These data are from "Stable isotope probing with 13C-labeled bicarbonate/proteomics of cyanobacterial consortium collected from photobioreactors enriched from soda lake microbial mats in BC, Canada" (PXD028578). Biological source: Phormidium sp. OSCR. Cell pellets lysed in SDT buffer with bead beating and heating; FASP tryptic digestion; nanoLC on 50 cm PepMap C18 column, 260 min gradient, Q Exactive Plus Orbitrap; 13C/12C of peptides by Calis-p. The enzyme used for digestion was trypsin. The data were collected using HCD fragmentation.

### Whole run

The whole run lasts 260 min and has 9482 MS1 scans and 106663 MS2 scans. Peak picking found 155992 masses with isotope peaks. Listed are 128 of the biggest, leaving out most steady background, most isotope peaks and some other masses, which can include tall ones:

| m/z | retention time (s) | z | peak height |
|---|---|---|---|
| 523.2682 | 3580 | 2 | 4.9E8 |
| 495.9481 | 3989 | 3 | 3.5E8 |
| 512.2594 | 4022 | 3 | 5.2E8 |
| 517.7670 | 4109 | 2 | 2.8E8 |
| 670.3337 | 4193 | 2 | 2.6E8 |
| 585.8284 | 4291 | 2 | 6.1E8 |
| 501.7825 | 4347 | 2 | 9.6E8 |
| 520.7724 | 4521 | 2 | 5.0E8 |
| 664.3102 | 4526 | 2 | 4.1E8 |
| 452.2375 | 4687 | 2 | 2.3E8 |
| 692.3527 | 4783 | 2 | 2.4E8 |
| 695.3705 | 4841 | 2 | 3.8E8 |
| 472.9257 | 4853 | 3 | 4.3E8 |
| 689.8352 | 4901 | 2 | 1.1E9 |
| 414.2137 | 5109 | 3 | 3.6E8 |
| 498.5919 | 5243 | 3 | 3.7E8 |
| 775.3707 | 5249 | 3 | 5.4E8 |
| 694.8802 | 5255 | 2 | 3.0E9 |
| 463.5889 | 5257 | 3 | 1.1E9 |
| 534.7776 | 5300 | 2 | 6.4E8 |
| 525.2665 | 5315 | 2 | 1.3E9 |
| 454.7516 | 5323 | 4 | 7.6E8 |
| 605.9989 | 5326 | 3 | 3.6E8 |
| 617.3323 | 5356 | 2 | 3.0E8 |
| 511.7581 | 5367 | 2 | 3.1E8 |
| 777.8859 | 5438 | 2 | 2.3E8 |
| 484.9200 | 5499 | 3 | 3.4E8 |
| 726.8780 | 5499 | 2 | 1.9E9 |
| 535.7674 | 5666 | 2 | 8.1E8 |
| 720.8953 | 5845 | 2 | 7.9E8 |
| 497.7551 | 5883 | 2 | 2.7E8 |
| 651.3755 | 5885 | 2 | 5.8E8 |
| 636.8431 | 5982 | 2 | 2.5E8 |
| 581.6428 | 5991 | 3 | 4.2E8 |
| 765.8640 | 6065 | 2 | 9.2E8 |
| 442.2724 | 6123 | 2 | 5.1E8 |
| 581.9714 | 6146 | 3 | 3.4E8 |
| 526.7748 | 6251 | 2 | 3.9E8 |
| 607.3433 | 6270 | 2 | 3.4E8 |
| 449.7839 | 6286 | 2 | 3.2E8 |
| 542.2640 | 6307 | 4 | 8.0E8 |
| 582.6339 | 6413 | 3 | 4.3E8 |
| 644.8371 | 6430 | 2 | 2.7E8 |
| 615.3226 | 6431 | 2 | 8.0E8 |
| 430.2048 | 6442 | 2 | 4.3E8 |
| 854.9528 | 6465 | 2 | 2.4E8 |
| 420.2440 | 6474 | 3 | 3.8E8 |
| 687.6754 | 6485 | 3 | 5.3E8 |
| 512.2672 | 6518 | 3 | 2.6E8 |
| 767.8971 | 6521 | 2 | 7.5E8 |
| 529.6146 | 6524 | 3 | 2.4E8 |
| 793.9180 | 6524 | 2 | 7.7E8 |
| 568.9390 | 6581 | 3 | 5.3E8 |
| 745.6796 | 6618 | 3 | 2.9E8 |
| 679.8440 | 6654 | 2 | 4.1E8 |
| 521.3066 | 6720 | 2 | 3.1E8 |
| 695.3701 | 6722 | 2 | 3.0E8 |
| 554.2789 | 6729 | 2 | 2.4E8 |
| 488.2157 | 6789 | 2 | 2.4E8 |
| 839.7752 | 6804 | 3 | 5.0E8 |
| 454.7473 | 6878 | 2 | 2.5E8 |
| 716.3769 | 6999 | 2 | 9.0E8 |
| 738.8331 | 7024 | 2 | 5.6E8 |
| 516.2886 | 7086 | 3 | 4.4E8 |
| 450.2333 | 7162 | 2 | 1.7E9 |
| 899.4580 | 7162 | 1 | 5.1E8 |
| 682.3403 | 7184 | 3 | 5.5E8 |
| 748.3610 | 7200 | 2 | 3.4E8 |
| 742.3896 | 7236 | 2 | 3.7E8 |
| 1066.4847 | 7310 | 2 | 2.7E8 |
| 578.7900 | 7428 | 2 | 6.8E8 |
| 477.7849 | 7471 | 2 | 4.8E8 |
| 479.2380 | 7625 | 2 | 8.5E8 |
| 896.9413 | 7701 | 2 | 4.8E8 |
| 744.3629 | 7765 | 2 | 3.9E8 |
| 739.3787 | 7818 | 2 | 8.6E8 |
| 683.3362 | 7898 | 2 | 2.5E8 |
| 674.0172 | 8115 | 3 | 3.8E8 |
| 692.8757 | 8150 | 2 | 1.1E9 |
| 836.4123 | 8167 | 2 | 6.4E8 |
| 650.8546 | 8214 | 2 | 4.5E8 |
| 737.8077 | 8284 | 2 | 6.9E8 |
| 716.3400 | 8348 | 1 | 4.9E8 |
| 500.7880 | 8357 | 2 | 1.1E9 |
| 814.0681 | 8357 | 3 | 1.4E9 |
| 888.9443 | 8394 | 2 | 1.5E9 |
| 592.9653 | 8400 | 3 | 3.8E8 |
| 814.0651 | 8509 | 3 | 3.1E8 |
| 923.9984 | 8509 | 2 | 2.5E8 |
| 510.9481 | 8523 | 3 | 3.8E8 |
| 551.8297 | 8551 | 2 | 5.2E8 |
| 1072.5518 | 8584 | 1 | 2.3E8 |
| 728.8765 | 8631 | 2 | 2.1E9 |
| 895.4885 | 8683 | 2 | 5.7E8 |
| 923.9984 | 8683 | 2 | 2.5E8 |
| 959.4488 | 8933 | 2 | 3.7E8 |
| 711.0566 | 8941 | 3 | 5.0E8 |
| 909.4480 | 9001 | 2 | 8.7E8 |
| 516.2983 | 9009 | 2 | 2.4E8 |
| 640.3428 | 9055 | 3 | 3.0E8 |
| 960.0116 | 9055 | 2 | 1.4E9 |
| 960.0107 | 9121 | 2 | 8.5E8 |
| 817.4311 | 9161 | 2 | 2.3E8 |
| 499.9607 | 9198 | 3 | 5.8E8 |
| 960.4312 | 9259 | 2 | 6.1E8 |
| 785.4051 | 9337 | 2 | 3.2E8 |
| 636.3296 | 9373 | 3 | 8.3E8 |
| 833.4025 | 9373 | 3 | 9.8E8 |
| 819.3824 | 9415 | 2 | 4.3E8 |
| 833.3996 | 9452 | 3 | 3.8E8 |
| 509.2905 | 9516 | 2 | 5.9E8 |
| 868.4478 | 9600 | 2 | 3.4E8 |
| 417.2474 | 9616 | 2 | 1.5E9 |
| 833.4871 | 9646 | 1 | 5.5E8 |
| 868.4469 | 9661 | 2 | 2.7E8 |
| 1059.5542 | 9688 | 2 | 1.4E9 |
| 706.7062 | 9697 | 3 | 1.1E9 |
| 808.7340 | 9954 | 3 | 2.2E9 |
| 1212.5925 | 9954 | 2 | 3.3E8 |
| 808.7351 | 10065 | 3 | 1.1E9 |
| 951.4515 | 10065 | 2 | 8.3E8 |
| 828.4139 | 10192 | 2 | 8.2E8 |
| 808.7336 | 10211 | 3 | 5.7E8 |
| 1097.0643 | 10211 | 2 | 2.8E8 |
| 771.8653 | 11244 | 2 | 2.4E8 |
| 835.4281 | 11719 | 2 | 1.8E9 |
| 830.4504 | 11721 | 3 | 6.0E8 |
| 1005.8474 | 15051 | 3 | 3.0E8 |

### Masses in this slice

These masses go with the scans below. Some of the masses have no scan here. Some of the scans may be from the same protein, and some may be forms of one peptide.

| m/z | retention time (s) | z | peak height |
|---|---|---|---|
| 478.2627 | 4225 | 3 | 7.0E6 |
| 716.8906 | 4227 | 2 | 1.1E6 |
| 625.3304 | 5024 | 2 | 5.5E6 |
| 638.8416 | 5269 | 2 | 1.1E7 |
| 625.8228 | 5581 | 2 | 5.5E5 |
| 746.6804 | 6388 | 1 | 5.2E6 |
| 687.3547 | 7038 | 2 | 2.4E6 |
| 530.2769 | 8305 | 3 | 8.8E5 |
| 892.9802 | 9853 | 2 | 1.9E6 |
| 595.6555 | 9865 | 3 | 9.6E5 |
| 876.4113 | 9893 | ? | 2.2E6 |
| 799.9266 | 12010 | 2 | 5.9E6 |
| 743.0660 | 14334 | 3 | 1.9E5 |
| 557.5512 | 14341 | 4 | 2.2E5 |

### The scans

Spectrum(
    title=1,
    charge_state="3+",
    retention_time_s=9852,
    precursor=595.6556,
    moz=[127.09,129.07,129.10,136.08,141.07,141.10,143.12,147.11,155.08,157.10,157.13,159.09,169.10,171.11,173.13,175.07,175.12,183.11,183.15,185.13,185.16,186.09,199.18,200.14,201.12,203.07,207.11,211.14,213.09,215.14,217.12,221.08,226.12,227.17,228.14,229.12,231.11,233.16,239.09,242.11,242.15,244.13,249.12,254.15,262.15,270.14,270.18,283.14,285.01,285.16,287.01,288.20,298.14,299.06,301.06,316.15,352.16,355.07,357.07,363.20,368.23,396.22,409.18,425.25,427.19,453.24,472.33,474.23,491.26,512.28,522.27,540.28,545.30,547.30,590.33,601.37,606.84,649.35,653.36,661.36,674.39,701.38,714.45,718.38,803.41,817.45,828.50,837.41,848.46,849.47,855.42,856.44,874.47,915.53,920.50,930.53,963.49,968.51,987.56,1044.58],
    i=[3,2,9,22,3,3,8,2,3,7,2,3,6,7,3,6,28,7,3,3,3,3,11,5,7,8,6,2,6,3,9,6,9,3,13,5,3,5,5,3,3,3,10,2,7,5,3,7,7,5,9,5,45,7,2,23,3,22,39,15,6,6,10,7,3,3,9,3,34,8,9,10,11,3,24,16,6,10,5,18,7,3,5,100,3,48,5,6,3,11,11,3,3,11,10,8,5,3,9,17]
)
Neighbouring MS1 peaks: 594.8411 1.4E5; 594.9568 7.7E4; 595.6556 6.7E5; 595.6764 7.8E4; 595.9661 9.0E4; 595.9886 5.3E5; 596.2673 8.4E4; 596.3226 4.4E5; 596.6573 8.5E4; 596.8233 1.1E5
Marked peaks:
- y7, 718.38
- y8, 817.45
- b3-H2O, 298.14
- y4, 491.26
- y1, 175.12
- y5, 590.33
- b3, 316.15
- y6, 661.36
- y11, 1044.58
- y3, 363.20
- internal VQ, 228.14
- internal IL-CO, 199.18
- b10, 855.42
- internal GPA, 226.12
- internal VG-CO, 129.10
- y10, 987.56
- internal GI-CO, 143.12
- y9, 930.53
- b2, 203.07
- internal GPAG, 283.14
- internal VG, 157.10
- internal GI, 171.11
- internal SI-H2O, 183.11
- internal SI, 201.12
- y2, 262.15
- a2, 175.07
- internal PAGGI, 396.22
- internal PA, 169.10
- y13++, 606.84
- b10-H2O, 837.41
- internal VQ-CO, 200.14
- internal SI-CO, 173.13
- internal GIV, 270.18
- internal IL, 227.17
- internal GP-CO, 127.09
- internal AGG, 186.09
- internal SGP, 242.11
- b11, 968.51
- internal PA-CO, 141.10
- internal GP, 155.08
- y4-NH3, 474.23
- internal AG, 129.07
Top hit: DSILSGPAGGIVGAVQTSR
Confidence: 0.99

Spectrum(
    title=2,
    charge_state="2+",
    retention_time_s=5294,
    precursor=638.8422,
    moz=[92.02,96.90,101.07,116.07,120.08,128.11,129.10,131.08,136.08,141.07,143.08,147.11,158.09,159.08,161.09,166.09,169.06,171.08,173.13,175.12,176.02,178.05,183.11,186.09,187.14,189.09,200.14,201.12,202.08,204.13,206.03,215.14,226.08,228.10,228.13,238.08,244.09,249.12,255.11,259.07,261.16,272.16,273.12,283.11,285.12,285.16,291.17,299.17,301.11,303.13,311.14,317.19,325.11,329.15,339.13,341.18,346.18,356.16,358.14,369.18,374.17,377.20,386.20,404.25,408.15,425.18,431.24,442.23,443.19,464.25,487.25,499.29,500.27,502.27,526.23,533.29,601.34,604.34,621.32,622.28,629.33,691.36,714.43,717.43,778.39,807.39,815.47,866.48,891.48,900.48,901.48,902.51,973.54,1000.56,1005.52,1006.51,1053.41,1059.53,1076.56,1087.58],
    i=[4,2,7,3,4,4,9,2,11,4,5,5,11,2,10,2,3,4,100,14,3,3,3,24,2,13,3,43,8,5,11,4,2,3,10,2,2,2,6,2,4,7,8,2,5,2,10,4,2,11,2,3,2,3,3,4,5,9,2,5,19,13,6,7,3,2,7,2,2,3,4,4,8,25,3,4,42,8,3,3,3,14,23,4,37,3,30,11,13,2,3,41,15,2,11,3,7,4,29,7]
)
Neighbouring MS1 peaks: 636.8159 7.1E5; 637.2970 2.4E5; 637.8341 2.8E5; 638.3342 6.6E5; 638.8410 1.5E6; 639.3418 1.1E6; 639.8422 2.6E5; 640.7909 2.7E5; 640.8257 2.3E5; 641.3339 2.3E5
Marked peaks: -
Top hit: no peptide assigned

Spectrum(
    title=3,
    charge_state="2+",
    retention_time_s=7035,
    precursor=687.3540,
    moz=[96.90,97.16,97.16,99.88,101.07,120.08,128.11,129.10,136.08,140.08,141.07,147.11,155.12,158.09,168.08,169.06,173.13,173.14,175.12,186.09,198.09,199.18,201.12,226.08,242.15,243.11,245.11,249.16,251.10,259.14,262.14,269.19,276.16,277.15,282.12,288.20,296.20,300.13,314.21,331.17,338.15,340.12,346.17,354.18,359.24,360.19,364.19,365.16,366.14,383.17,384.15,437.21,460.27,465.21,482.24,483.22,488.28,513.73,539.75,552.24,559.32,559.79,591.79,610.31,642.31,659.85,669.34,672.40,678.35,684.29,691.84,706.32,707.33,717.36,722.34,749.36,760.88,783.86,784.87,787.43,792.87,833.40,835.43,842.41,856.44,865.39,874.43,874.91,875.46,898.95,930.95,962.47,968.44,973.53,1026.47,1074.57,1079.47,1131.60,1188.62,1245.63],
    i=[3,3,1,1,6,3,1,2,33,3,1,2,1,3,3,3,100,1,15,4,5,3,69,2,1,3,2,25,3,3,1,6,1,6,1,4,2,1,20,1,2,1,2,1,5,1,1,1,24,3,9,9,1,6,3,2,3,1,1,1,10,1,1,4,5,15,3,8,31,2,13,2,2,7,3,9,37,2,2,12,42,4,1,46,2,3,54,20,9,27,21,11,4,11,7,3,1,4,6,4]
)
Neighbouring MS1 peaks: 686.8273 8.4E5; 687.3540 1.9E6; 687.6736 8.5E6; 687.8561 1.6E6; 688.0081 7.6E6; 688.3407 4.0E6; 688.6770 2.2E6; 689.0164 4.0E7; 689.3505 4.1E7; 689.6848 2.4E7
Marked peaks:
- precursor-H2O++, 678.35
- y1, 175.12
- y7, 787.43
- y9, 973.53
- y5, 559.32
- b5-NH3, 384.15
- y6, 672.40
- a1, 101.07
- y12, 1188.62
- y3, 359.24
- y11, 1131.60
- y13, 1245.63
- y2, 288.20
- b2, 186.09
- y4, 488.28
- a2, 158.09
- y10, 1074.57
- b5-H2O, 383.17
- b6-H2O, 482.24
- b2-H2O, 168.08
- b2-NH3, 169.06
- b3, 243.11
- b3-NH3, 226.08
- b6-NH3, 483.22
- b8-H2O, 684.29
- y8-H2O, 856.44
- b4-H2O, 282.12
- b4, 300.13
Top hit: QGGGTVSDIAEAIR
Confidence: 0.99

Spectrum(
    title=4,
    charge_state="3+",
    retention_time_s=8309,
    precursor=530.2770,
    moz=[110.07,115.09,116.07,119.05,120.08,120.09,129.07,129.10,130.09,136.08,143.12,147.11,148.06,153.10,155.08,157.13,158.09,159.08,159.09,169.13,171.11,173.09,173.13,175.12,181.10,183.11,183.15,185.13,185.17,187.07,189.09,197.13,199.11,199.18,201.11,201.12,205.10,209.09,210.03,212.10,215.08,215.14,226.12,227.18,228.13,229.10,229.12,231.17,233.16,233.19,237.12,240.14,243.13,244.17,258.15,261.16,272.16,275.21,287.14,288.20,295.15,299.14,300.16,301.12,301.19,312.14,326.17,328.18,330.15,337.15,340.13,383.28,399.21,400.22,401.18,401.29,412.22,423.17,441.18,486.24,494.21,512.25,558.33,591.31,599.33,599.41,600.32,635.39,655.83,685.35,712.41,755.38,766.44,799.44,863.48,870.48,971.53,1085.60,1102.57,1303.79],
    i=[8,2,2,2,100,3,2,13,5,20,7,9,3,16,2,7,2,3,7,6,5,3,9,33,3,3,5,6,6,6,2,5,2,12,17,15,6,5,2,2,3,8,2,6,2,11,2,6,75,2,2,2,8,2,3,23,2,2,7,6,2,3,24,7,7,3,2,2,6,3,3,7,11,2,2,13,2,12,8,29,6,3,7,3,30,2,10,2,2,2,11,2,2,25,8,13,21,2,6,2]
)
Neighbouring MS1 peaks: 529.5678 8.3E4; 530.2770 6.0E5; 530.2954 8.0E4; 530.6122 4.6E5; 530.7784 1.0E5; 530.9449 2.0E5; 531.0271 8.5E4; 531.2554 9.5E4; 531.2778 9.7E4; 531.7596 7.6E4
Marked peaks:
- Imm-F, 120.08
- a2, 233.16
- y1, 175.12
- y5, 599.33
- y4, 486.24
- y7, 799.44
- b2, 261.16
- y9, 971.53
- internal PM-CO, 201.11
- internal SI, 201.12
- y8, 870.48
- internal IL-CO, 199.18
- internal PM, 229.10
- y3, 399.21
- y6, 712.41
- y11++, 600.32
- internal SI-CO, 173.13
- internal LE-CO, 215.14
- Imm-H, 110.07
- internal LE, 243.13
- internal IL, 227.18
- y10, 1102.57
- internal PMT, 330.15
- internal TA, 173.09
- internal PMT-H2O, 312.14
- internal AS, 159.08
- y11-H2O++, 591.31
- internal SI-H2O, 183.11
- internal ASI, 272.16
- y12-H2O++, 655.83
- internal TA-H2O, 155.08
- y1-NH3, 158.09
- y2-NH3, 295.15
- y7++, 400.22
Top hit: FLEPMTASILSSHR
Confidence: 0.99

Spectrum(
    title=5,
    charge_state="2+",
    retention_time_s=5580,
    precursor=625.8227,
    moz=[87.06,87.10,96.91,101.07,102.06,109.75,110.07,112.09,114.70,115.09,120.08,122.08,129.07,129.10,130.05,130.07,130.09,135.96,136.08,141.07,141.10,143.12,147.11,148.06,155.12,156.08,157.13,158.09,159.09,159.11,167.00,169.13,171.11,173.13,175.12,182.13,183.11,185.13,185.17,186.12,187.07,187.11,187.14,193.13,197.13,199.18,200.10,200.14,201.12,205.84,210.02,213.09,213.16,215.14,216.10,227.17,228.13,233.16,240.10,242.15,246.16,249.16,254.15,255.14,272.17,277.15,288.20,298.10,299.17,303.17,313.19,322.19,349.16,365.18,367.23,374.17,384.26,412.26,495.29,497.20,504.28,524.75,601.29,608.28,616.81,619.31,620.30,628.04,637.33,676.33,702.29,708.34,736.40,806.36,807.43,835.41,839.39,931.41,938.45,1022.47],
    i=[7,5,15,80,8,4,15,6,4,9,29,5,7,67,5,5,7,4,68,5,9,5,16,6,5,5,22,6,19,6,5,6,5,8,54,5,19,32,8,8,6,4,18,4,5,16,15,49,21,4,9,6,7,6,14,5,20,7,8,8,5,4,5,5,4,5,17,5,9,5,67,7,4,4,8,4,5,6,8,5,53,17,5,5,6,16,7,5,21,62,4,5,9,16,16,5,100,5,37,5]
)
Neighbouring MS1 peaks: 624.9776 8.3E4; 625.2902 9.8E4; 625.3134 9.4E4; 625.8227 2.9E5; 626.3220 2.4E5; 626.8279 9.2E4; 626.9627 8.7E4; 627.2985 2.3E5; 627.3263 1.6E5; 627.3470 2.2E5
Marked peaks:
- y7, 839.39
- Imm-Q, 101.07
- Imm-Y, 136.08
- b3, 313.19
- y6, 676.33
- y1, 175.12
- y4, 504.28
- internal QV-CO, 200.14
- y8, 938.45
- b2, 185.13
- a2, 157.13
- internal QV, 228.13
- y2, 288.20
- y9-H2O++, 524.75
- y5, 619.31
- internal AQ, 200.10
- internal AQV, 299.17
- Imm-E, 102.06
- b4, 412.26
- y1-NH3, 158.09
- Imm-R-NH3, 112.09
- precursor-H2O++, 616.81
- a4, 384.26
- y5-H2O, 601.29
Top hit: LAQVYGN(+0.98)SEIR
Confidence: 0.99

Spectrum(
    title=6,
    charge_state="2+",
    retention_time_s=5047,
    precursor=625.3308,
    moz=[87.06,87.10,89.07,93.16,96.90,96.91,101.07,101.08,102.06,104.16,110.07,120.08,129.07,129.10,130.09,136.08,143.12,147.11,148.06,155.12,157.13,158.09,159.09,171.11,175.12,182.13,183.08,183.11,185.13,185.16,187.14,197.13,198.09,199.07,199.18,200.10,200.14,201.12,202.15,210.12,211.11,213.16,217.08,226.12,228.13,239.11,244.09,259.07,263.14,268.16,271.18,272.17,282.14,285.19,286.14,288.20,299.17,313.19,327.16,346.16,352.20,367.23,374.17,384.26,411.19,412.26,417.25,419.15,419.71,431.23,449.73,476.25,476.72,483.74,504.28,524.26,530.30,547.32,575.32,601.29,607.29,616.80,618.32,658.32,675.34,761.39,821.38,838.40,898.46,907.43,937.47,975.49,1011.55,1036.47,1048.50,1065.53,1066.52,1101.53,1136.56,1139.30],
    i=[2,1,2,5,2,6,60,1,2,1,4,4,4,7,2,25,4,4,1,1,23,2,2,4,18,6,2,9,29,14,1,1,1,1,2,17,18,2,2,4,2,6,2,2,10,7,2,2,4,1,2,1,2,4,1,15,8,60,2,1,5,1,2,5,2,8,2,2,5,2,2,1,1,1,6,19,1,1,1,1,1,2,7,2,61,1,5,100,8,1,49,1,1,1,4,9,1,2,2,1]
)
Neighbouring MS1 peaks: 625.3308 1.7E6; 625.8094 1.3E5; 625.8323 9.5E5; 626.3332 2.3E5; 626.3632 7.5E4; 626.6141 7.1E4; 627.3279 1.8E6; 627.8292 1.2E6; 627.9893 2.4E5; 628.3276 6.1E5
Compared with scan 5, the neutral mass is about 0.98 Da lighter. Shared peaks include that scan's b2, b3, b4, y1, y2 and y4. Moved by the same mass: that scan's y5 to 618.32, y6 to 675.34, y7 to 838.40, y8 to 937.47.
Marked peaks:
- y7, 838.40
- y6, 675.34
- Imm-Q, 101.07
- b3, 313.19
- y8, 937.47
- b2, 185.13
- Imm-Y, 136.08
- a2, 157.13
- y9-H2O++, 524.26
- y1, 175.12
- internal QV-CO, 200.14
- internal AQ, 200.10
- y2, 288.20
- internal QV, 228.13
- y9, 1065.53
- b4, 412.26
- internal AQV, 299.17
- y5, 618.32
- y4, 504.28
- y7++, 419.71
- a4, 384.26
- y7-NH3, 821.38
- y9-NH3, 1048.50
- internal VY, 263.14
- a3, 285.19
- y7-NH3++, 411.19
- y10, 1136.56
- internal SE, 217.08
- Imm-E, 102.06
- Imm-N, 87.06
- y6-NH3, 658.32
- y2-NH3, 271.18
- y1-NH3, 158.09
- y3, 417.25
- b5, 575.32
- internal SE-H2O, 199.07
- y5-NH3, 601.29
Top hit: LAQVYGNSEIR
Confidence: 0.99

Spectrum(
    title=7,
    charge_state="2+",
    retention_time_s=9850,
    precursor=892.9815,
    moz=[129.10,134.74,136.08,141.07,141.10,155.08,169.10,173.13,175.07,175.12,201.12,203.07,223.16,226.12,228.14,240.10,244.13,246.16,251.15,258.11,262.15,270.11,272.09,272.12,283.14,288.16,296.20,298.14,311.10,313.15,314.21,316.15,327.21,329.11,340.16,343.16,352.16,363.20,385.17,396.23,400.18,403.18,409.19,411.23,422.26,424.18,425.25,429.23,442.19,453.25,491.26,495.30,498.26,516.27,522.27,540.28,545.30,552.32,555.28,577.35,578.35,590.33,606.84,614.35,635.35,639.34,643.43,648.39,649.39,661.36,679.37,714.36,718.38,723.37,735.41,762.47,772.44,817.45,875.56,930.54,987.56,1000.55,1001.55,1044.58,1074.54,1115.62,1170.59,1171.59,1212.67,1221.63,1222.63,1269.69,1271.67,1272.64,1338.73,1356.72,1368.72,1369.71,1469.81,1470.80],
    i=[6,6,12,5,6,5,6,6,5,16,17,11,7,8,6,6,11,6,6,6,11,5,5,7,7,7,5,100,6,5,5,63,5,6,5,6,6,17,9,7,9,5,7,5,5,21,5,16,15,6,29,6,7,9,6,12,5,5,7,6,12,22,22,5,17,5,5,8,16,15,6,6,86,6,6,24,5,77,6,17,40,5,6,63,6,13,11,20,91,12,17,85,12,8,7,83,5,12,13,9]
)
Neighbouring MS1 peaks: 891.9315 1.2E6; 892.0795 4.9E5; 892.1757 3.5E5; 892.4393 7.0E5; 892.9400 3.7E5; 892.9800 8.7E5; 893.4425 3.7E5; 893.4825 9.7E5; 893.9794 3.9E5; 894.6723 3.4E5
Same neutral mass as scan 1, at another charge and at about the same time. Shared peaks include that scan's y5, y6, y7, y8, y9, y10, y11 and y13++.
Marked peaks:
- b3-H2O, 298.14
- y13, 1212.67
- y7, 718.38
- y14, 1269.69
- y15, 1356.72
- y8, 817.45
- y11, 1044.58
- b3, 316.15
- y10, 987.56
- y4, 491.26
- y13++, 606.84
- y5, 590.33
- y3, 363.20
- y9, 930.54
- y14++, 635.35
- internal SI, 201.12
- y1, 175.12
- b4, 429.23
- y6, 661.36
- y12, 1115.62
- y16, 1469.81
- b2, 203.07
- y2, 262.15
- b5, 516.27
- internal GPA, 226.12
- internal GPAG, 283.14
- b6-H2O, 555.28
- a3, 288.16
- internal PAGGI, 396.23
- b5-H2O, 498.26
- internal SI-CO, 173.13
- internal PA, 169.10
- internal PA-CO, 141.10
- b8-H2O, 723.37
- internal VQ, 228.14
- internal GP, 155.08
- internal SIL, 314.21
- internal GGIV, 327.21
- internal SGPA, 313.15
- a2, 175.07
- internal SIL-H2O, 296.20
- b4-H2O, 411.23
Top hit: DSILSGPAGGIVGAVQTSR
Confidence: 0.99

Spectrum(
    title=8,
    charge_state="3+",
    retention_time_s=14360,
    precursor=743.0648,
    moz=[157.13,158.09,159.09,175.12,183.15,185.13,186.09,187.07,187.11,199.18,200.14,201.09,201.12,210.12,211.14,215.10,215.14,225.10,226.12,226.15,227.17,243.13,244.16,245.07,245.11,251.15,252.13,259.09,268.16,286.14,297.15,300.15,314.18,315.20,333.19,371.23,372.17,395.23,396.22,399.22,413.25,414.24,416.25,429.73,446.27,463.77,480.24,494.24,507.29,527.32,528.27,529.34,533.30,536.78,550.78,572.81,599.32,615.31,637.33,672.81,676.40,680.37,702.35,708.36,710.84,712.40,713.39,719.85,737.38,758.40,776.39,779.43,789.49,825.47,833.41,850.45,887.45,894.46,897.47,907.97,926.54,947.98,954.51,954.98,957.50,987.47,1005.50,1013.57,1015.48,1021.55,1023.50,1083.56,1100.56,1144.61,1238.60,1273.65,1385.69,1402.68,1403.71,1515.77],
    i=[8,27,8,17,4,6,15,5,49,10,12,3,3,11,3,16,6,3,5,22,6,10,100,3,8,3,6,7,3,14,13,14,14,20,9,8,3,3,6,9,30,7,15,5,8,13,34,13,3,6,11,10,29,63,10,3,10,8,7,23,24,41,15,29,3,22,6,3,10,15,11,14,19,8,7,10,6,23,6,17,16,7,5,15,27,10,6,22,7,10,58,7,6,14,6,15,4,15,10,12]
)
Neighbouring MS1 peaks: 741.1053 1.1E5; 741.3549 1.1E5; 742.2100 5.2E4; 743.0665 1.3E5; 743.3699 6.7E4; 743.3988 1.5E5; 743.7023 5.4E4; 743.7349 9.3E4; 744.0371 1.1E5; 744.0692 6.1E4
Marked peaks:
- y2, 244.16
- internal VD-CO, 187.11
- b4, 413.25
- y17++, 957.50
- a2, 158.09
- y6, 676.40
- b7, 712.40
- y9, 1013.57
- y2-H2O, 226.15
- y3, 315.20
- y7, 789.49
- y16++, 907.97
- internal VD, 215.10
- y8, 926.54
- y12, 1402.68
- y11, 1273.65
- b2, 186.09
- y4, 416.25
- y13++, 758.40
- y10, 1144.61
- b6++, 300.15
- b3, 314.18
- internal VDA, 286.14
- y8++, 463.77
- b3-NH3, 297.15
- internal AK, 200.14
- y13, 1515.77
- b14++, 776.39
- b5, 528.27
- y15++, 850.45
- y5, 529.34
- b6, 599.32
- internal IL-CO, 199.18
- precursor-NH3+++, 737.38
- y18++, 1021.55
- internal LE, 243.13
- y4-NH3, 399.22
- internal AI-CO, 157.13
- b8, 825.47
- b17-H2O++, 947.98
- y11++, 637.33
- b10, 1083.56
- internal EE, 259.09
- b4-NH3, 396.22
- internal LT, 215.14
- internal IL, 227.17
- internal AI, 185.13
- internal DA, 187.07
- b9, 954.51
- internal LEE, 372.17
- b13-H2O++, 710.84
- b4-H2O, 395.23
- b13++, 719.85
- y9++, 507.29
- internal SH, 225.10
- internal HL, 251.15
- y10++, 572.81
Top hit: NAKVDAILEEMSHLFLTAPK
Confidence: 0.99

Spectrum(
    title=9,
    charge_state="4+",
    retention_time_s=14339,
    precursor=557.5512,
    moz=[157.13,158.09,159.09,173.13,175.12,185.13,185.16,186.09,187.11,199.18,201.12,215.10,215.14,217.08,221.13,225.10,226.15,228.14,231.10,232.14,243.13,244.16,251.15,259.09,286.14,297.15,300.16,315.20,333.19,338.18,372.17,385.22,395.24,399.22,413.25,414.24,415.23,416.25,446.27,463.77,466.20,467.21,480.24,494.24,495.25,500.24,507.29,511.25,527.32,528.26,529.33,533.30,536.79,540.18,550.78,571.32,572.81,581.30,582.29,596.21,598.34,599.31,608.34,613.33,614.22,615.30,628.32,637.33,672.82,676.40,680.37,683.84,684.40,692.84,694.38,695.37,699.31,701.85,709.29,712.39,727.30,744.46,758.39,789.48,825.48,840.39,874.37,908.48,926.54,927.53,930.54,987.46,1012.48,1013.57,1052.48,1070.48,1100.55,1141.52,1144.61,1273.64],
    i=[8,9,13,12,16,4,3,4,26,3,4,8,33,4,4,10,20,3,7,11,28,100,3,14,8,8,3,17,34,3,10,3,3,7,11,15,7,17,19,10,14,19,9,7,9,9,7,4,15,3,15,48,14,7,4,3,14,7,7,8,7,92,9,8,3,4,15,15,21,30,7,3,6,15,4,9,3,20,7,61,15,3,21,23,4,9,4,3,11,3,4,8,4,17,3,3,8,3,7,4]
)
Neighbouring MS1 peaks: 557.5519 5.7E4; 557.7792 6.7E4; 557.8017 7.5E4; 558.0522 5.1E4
The same neutral mass as scan 8, at another charge and at about the same time. The peaks in common include that scan's y8++, y9, y9++, y10, y10++, y11, y11++ and y13++.
Marked peaks:
- y2, 244.16
- b6, 599.31
- b7, 712.39
- internal LT, 215.14
- y6, 676.40
- internal LE, 243.13
- internal VD-CO, 187.11
- y7, 789.48
- y13++, 758.39
- y2-H2O, 226.15
- y12++, 701.85
- y3, 315.20
- y9, 1013.57
- y4, 416.25
- y11-H2O++, 628.32
- y11++, 637.33
- y12-H2O++, 692.84
- y5, 529.33
- internal EE, 259.09
- y10++, 572.81
- y8, 926.54
- b4, 413.25
- internal LEE, 372.17
- internal SH, 225.10
- y8++, 463.77
- a2, 158.09
- b7-NH3, 695.37
- internal VDA, 286.14
- b3-NH3, 297.15
- internal AI-CO, 157.13
- internal VD, 215.10
- b6-NH3, 582.29
- y4-NH3, 399.22
- b6-H2O, 581.30
- y10, 1144.61
- internal EE-CO, 231.10
- y9++, 507.29
- a7, 684.40
- b5-NH3, 511.25
- y11, 1273.64
- internal AI, 185.13
- b8, 825.48
- b7-H2O, 694.38
- b2, 186.09
- b4-H2O, 395.24
- internal HL, 251.15
- internal SHL, 338.18
- b6++, 300.16
Top hit: NAKVDAILEEMSHLFLTAPK
Confidence: 0.99

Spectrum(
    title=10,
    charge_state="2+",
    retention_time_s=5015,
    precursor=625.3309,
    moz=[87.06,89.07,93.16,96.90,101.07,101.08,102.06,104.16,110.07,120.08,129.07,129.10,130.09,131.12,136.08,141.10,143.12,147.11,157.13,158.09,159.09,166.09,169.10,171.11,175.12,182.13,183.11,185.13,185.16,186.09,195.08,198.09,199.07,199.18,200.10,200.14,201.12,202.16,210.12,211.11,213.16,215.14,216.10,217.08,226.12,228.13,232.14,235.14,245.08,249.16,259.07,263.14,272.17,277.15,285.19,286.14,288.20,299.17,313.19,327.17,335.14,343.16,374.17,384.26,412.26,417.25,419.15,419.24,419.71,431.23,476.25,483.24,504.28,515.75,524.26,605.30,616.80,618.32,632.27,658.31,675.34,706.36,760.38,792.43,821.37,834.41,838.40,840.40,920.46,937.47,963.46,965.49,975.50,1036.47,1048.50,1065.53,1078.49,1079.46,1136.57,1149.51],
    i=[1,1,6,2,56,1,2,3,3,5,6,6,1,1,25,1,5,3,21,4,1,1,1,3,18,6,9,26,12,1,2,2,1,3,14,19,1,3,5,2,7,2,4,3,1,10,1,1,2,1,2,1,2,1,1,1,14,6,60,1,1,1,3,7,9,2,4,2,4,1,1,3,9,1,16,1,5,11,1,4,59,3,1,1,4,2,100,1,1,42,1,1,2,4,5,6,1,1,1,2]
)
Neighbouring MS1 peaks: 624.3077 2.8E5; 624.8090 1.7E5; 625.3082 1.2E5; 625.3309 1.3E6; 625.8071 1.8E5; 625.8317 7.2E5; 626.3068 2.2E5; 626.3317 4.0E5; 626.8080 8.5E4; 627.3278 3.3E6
The same precursor as scan 6. The peaks in common include scan 6's y4, y5, y6, y7, y7++, y8, y9 and y10.
Marked peaks:
- y7, 838.40
- b3, 313.19
- y6, 675.34
- Imm-Q, 101.07
- y8, 937.47
- b2, 185.13
- Imm-Y, 136.08
- a2, 157.13
- internal QV-CO, 200.14
- y1, 175.12
- y9-H2O++, 524.26
- y2, 288.20
- internal AQ, 200.10
- y5, 618.32
- internal QV, 228.13
- y4, 504.28
- b4, 412.26
- a4, 384.26
- y9, 1065.53
- internal AQV, 299.17
- y9-NH3, 1048.50
- y7-NH3, 821.37
- y6-NH3, 658.31
- y1-NH3, 158.09
- y7++, 419.71
- internal SE, 217.08
- Imm-E, 102.06
- y3, 417.25
- Imm-N, 87.06
- a3, 285.19
- internal SE-H2O, 199.07
- y10, 1136.57
- internal VY, 263.14
- internal YGN, 335.14
- internal VY-CO, 235.14
Top hit: LAQVYGNSEIR
Confidence: 0.99

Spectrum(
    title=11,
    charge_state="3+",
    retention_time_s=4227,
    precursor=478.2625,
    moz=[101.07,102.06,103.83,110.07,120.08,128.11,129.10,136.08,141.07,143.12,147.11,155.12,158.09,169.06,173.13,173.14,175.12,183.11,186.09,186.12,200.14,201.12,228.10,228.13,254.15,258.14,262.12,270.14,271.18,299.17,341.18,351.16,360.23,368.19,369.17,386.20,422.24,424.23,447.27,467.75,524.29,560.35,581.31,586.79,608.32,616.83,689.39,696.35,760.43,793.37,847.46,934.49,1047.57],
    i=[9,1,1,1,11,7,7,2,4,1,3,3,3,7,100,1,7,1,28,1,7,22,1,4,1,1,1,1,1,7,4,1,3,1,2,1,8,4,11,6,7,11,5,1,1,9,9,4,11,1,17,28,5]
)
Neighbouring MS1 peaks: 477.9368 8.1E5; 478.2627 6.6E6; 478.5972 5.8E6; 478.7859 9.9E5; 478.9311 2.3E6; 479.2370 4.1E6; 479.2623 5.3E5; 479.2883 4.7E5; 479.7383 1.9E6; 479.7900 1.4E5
Marked peaks: -
Top hit: unknown

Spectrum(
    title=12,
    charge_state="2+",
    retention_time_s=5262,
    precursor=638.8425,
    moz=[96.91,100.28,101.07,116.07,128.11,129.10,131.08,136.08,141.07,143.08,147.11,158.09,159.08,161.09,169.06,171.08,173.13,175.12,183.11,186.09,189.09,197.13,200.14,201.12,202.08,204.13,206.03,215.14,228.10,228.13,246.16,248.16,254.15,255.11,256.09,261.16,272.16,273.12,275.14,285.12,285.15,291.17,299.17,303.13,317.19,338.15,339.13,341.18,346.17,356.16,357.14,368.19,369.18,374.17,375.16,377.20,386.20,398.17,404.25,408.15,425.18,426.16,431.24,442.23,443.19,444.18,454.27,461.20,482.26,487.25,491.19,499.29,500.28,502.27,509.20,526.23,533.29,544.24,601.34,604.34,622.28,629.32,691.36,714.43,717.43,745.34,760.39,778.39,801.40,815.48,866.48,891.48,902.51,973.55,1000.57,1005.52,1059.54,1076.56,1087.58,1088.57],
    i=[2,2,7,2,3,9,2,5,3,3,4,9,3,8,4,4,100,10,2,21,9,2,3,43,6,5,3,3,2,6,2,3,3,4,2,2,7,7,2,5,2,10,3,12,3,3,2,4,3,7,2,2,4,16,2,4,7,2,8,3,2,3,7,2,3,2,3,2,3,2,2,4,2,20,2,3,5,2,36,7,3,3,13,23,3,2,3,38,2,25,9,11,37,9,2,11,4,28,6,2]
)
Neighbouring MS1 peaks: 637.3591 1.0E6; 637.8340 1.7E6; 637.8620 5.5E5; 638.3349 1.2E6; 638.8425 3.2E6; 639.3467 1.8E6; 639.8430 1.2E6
Marked peaks: -
Top hit: unassigned

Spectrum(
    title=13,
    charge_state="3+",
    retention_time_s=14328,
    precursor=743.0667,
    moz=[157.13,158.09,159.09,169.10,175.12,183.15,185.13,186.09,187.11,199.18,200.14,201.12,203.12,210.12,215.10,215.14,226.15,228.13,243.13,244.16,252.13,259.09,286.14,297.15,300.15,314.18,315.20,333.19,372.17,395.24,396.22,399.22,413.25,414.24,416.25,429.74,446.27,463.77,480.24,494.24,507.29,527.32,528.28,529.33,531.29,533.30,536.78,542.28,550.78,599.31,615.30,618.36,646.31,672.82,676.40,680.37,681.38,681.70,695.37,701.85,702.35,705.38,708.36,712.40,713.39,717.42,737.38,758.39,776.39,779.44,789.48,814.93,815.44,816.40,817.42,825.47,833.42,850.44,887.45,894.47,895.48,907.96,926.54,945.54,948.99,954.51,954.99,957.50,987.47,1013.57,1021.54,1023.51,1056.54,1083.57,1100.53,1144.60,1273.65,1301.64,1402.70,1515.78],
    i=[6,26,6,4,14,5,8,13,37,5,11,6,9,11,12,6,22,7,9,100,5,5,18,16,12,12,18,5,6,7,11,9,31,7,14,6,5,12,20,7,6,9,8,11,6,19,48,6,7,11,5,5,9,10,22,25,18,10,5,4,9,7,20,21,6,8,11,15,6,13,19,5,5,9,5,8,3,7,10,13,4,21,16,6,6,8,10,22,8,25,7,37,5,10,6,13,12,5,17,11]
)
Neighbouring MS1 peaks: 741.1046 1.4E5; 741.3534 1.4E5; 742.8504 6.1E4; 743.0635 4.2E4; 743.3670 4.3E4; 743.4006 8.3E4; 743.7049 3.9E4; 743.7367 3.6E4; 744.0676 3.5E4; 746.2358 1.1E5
The same neutral mass as scan 9, in a different charge state and at about the same time. The peaks in common include scan 9's y8, y8++, y9, y9++, y10, y11, y12++ and y13++.
Marked peaks:
- y2, 244.16
- internal VD-CO, 187.11
- b4, 413.25
- a2, 158.09
- y9, 1013.57
- y17++, 957.50
- y2-H2O, 226.15
- y6, 676.40
- b7, 712.40
- y16++, 907.96
- y7, 789.48
- y3, 315.20
- internal VDA, 286.14
- y12, 1402.70
- y8, 926.54
- b3-NH3, 297.15
- y13++, 758.39
- y4, 416.25
- y10, 1144.60
- b2, 186.09
- internal DAI, 300.15
- internal VD, 215.10
- y11, 1273.65
- y8++, 463.77
- b3, 314.18
- y5, 529.33
- precursor-NH3+++, 737.38
- b4-NH3, 396.22
- internal AK, 200.14
- b6, 599.31
- y13, 1515.78
- b10, 1083.57
- y4-NH3, 399.22
- internal LE, 243.13
- b8, 825.47
- internal AI, 185.13
- b5, 528.28
- b9, 954.51
- b4-H2O, 395.24
- y18++, 1021.54
- internal AI-CO, 157.13
- internal LT, 215.14
- y17-NH3++, 948.99
- b10++, 542.28
- internal LEE, 372.17
- y9++, 507.29
- b14++, 776.39
- internal EE, 259.09
- y14++, 814.93
- b7-NH3, 695.37
- b12, 1301.64
- y12++, 701.85
- internal AP, 169.10
Top hit: NAKVDAILEEMSHLFLTAPK
Confidence: 0.99

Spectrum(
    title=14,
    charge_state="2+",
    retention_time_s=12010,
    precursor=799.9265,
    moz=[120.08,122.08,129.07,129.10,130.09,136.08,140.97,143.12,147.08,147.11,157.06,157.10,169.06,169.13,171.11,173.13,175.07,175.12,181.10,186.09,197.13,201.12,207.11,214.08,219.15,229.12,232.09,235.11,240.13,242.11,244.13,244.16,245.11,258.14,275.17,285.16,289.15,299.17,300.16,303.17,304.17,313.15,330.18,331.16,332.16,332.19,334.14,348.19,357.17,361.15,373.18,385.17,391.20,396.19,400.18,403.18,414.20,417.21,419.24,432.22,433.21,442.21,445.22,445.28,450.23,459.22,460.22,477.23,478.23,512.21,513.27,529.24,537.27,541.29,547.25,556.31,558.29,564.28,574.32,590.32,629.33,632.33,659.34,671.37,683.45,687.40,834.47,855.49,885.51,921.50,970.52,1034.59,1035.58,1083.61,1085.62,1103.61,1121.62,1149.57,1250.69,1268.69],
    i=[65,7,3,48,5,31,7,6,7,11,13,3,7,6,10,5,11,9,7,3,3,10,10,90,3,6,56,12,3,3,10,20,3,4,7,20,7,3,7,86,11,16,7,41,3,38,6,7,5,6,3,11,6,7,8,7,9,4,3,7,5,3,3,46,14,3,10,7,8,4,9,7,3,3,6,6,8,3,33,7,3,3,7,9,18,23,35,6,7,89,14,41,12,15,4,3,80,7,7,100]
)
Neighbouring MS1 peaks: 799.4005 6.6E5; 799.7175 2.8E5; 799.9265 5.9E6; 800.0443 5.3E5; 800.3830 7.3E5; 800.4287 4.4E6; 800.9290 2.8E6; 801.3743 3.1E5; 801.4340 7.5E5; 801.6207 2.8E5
Marked peaks:
- y11, 1268.69
- b3-H2O, 214.08
- y8, 921.50
- a4, 303.17
- y10, 1121.62
- Imm-F, 120.08
- b3, 232.09
- y1-H2O, 129.10
- y4, 445.28
- y9, 1034.59
- b4, 331.16
- y3, 332.19
- y7, 834.47
- y5, 574.32
- y6, 687.40
- b4-H2O, 313.15
- a5, 450.23
- b2-H2O, 157.06
- internal FS, 235.11
- y1, 147.11
- internal GVF, 304.17
- b2, 175.07
- internal SL, 201.12
- internal SGV, 244.13
- b5-H2O, 460.22
- internal LG, 171.11
- internal FS-CO, 207.11
- b5, 478.23
- y2, 275.17
- internal SFLE, 477.23
- internal ELG, 300.16
- a2, 147.08
- internal FSL-H2O, 330.18
- y11-H2O, 1250.69
- internal FSL, 348.19
- b6-H2O, 547.25
- internal LG-CO, 143.12
- internal SGVF, 391.20
- y5-H2O, 556.31
- internal SL-CO, 173.13
- y1-NH3, 130.09
- y2-NH3, 258.14
- internal GQ, 186.09
- y10-H2O, 1103.61
- internal LGQ, 299.17
- internal GV, 157.10
Top hit: SSGVFSLSFLELGQK
Confidence: 0.99

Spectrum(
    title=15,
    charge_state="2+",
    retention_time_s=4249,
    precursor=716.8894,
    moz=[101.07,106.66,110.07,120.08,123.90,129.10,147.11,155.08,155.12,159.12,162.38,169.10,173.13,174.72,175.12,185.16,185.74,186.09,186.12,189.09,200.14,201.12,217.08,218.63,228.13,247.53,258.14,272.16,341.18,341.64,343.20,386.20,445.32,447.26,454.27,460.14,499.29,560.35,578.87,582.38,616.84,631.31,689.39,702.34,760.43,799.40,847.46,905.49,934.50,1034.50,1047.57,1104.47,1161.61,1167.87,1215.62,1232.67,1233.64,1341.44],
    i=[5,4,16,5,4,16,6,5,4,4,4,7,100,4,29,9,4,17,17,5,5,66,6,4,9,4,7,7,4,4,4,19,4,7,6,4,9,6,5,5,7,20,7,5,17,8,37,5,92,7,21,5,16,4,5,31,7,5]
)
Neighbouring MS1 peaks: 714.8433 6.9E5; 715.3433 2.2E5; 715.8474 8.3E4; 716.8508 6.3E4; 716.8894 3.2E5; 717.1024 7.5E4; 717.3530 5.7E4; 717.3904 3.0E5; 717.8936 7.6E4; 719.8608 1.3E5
Marked peaks: -
Top hit: none found

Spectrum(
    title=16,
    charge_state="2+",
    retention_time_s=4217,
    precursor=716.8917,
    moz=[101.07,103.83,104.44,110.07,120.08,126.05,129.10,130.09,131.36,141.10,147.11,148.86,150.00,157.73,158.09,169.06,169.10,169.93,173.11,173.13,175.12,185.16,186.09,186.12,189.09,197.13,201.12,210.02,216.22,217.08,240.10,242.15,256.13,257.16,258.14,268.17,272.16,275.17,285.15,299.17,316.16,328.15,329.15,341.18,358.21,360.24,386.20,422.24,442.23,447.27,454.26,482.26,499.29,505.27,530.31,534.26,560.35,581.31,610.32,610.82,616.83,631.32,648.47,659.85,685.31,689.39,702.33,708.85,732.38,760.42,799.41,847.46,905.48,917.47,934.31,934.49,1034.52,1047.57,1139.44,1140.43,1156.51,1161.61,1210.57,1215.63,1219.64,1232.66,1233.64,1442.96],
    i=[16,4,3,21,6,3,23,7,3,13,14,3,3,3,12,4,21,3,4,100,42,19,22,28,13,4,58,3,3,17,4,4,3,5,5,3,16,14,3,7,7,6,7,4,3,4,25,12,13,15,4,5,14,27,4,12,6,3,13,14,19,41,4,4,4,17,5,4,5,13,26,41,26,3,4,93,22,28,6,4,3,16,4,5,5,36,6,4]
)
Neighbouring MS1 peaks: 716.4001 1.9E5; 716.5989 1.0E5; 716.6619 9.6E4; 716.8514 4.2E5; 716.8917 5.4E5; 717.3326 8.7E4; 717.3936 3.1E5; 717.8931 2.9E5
Marked peaks: -
Top hit: unassigned

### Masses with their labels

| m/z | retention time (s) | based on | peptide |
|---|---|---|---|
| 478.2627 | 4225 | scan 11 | no label |
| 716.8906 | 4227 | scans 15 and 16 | no label |
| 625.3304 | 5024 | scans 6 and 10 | LAQVYGNSEIR |
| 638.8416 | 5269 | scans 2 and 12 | no label |
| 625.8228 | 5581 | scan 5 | LAQVYGN(+0.98)SEIR |
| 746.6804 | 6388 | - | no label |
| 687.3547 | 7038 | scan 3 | QGGGTVSDIAEAIR |
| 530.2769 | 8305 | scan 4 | FLEPMTASILSSHR |
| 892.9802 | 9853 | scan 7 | DSILSGPAGGIVGAVQTSR |
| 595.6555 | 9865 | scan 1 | DSILSGPAGGIVGAVQTSR |
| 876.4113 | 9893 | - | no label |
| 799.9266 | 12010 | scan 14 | SSGVFSLSFLELGQK |
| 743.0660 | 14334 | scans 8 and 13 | NAKVDAILEEMSHLFLTAPK |
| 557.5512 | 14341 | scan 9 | NAKVDAILEEMSHLFLTAPK |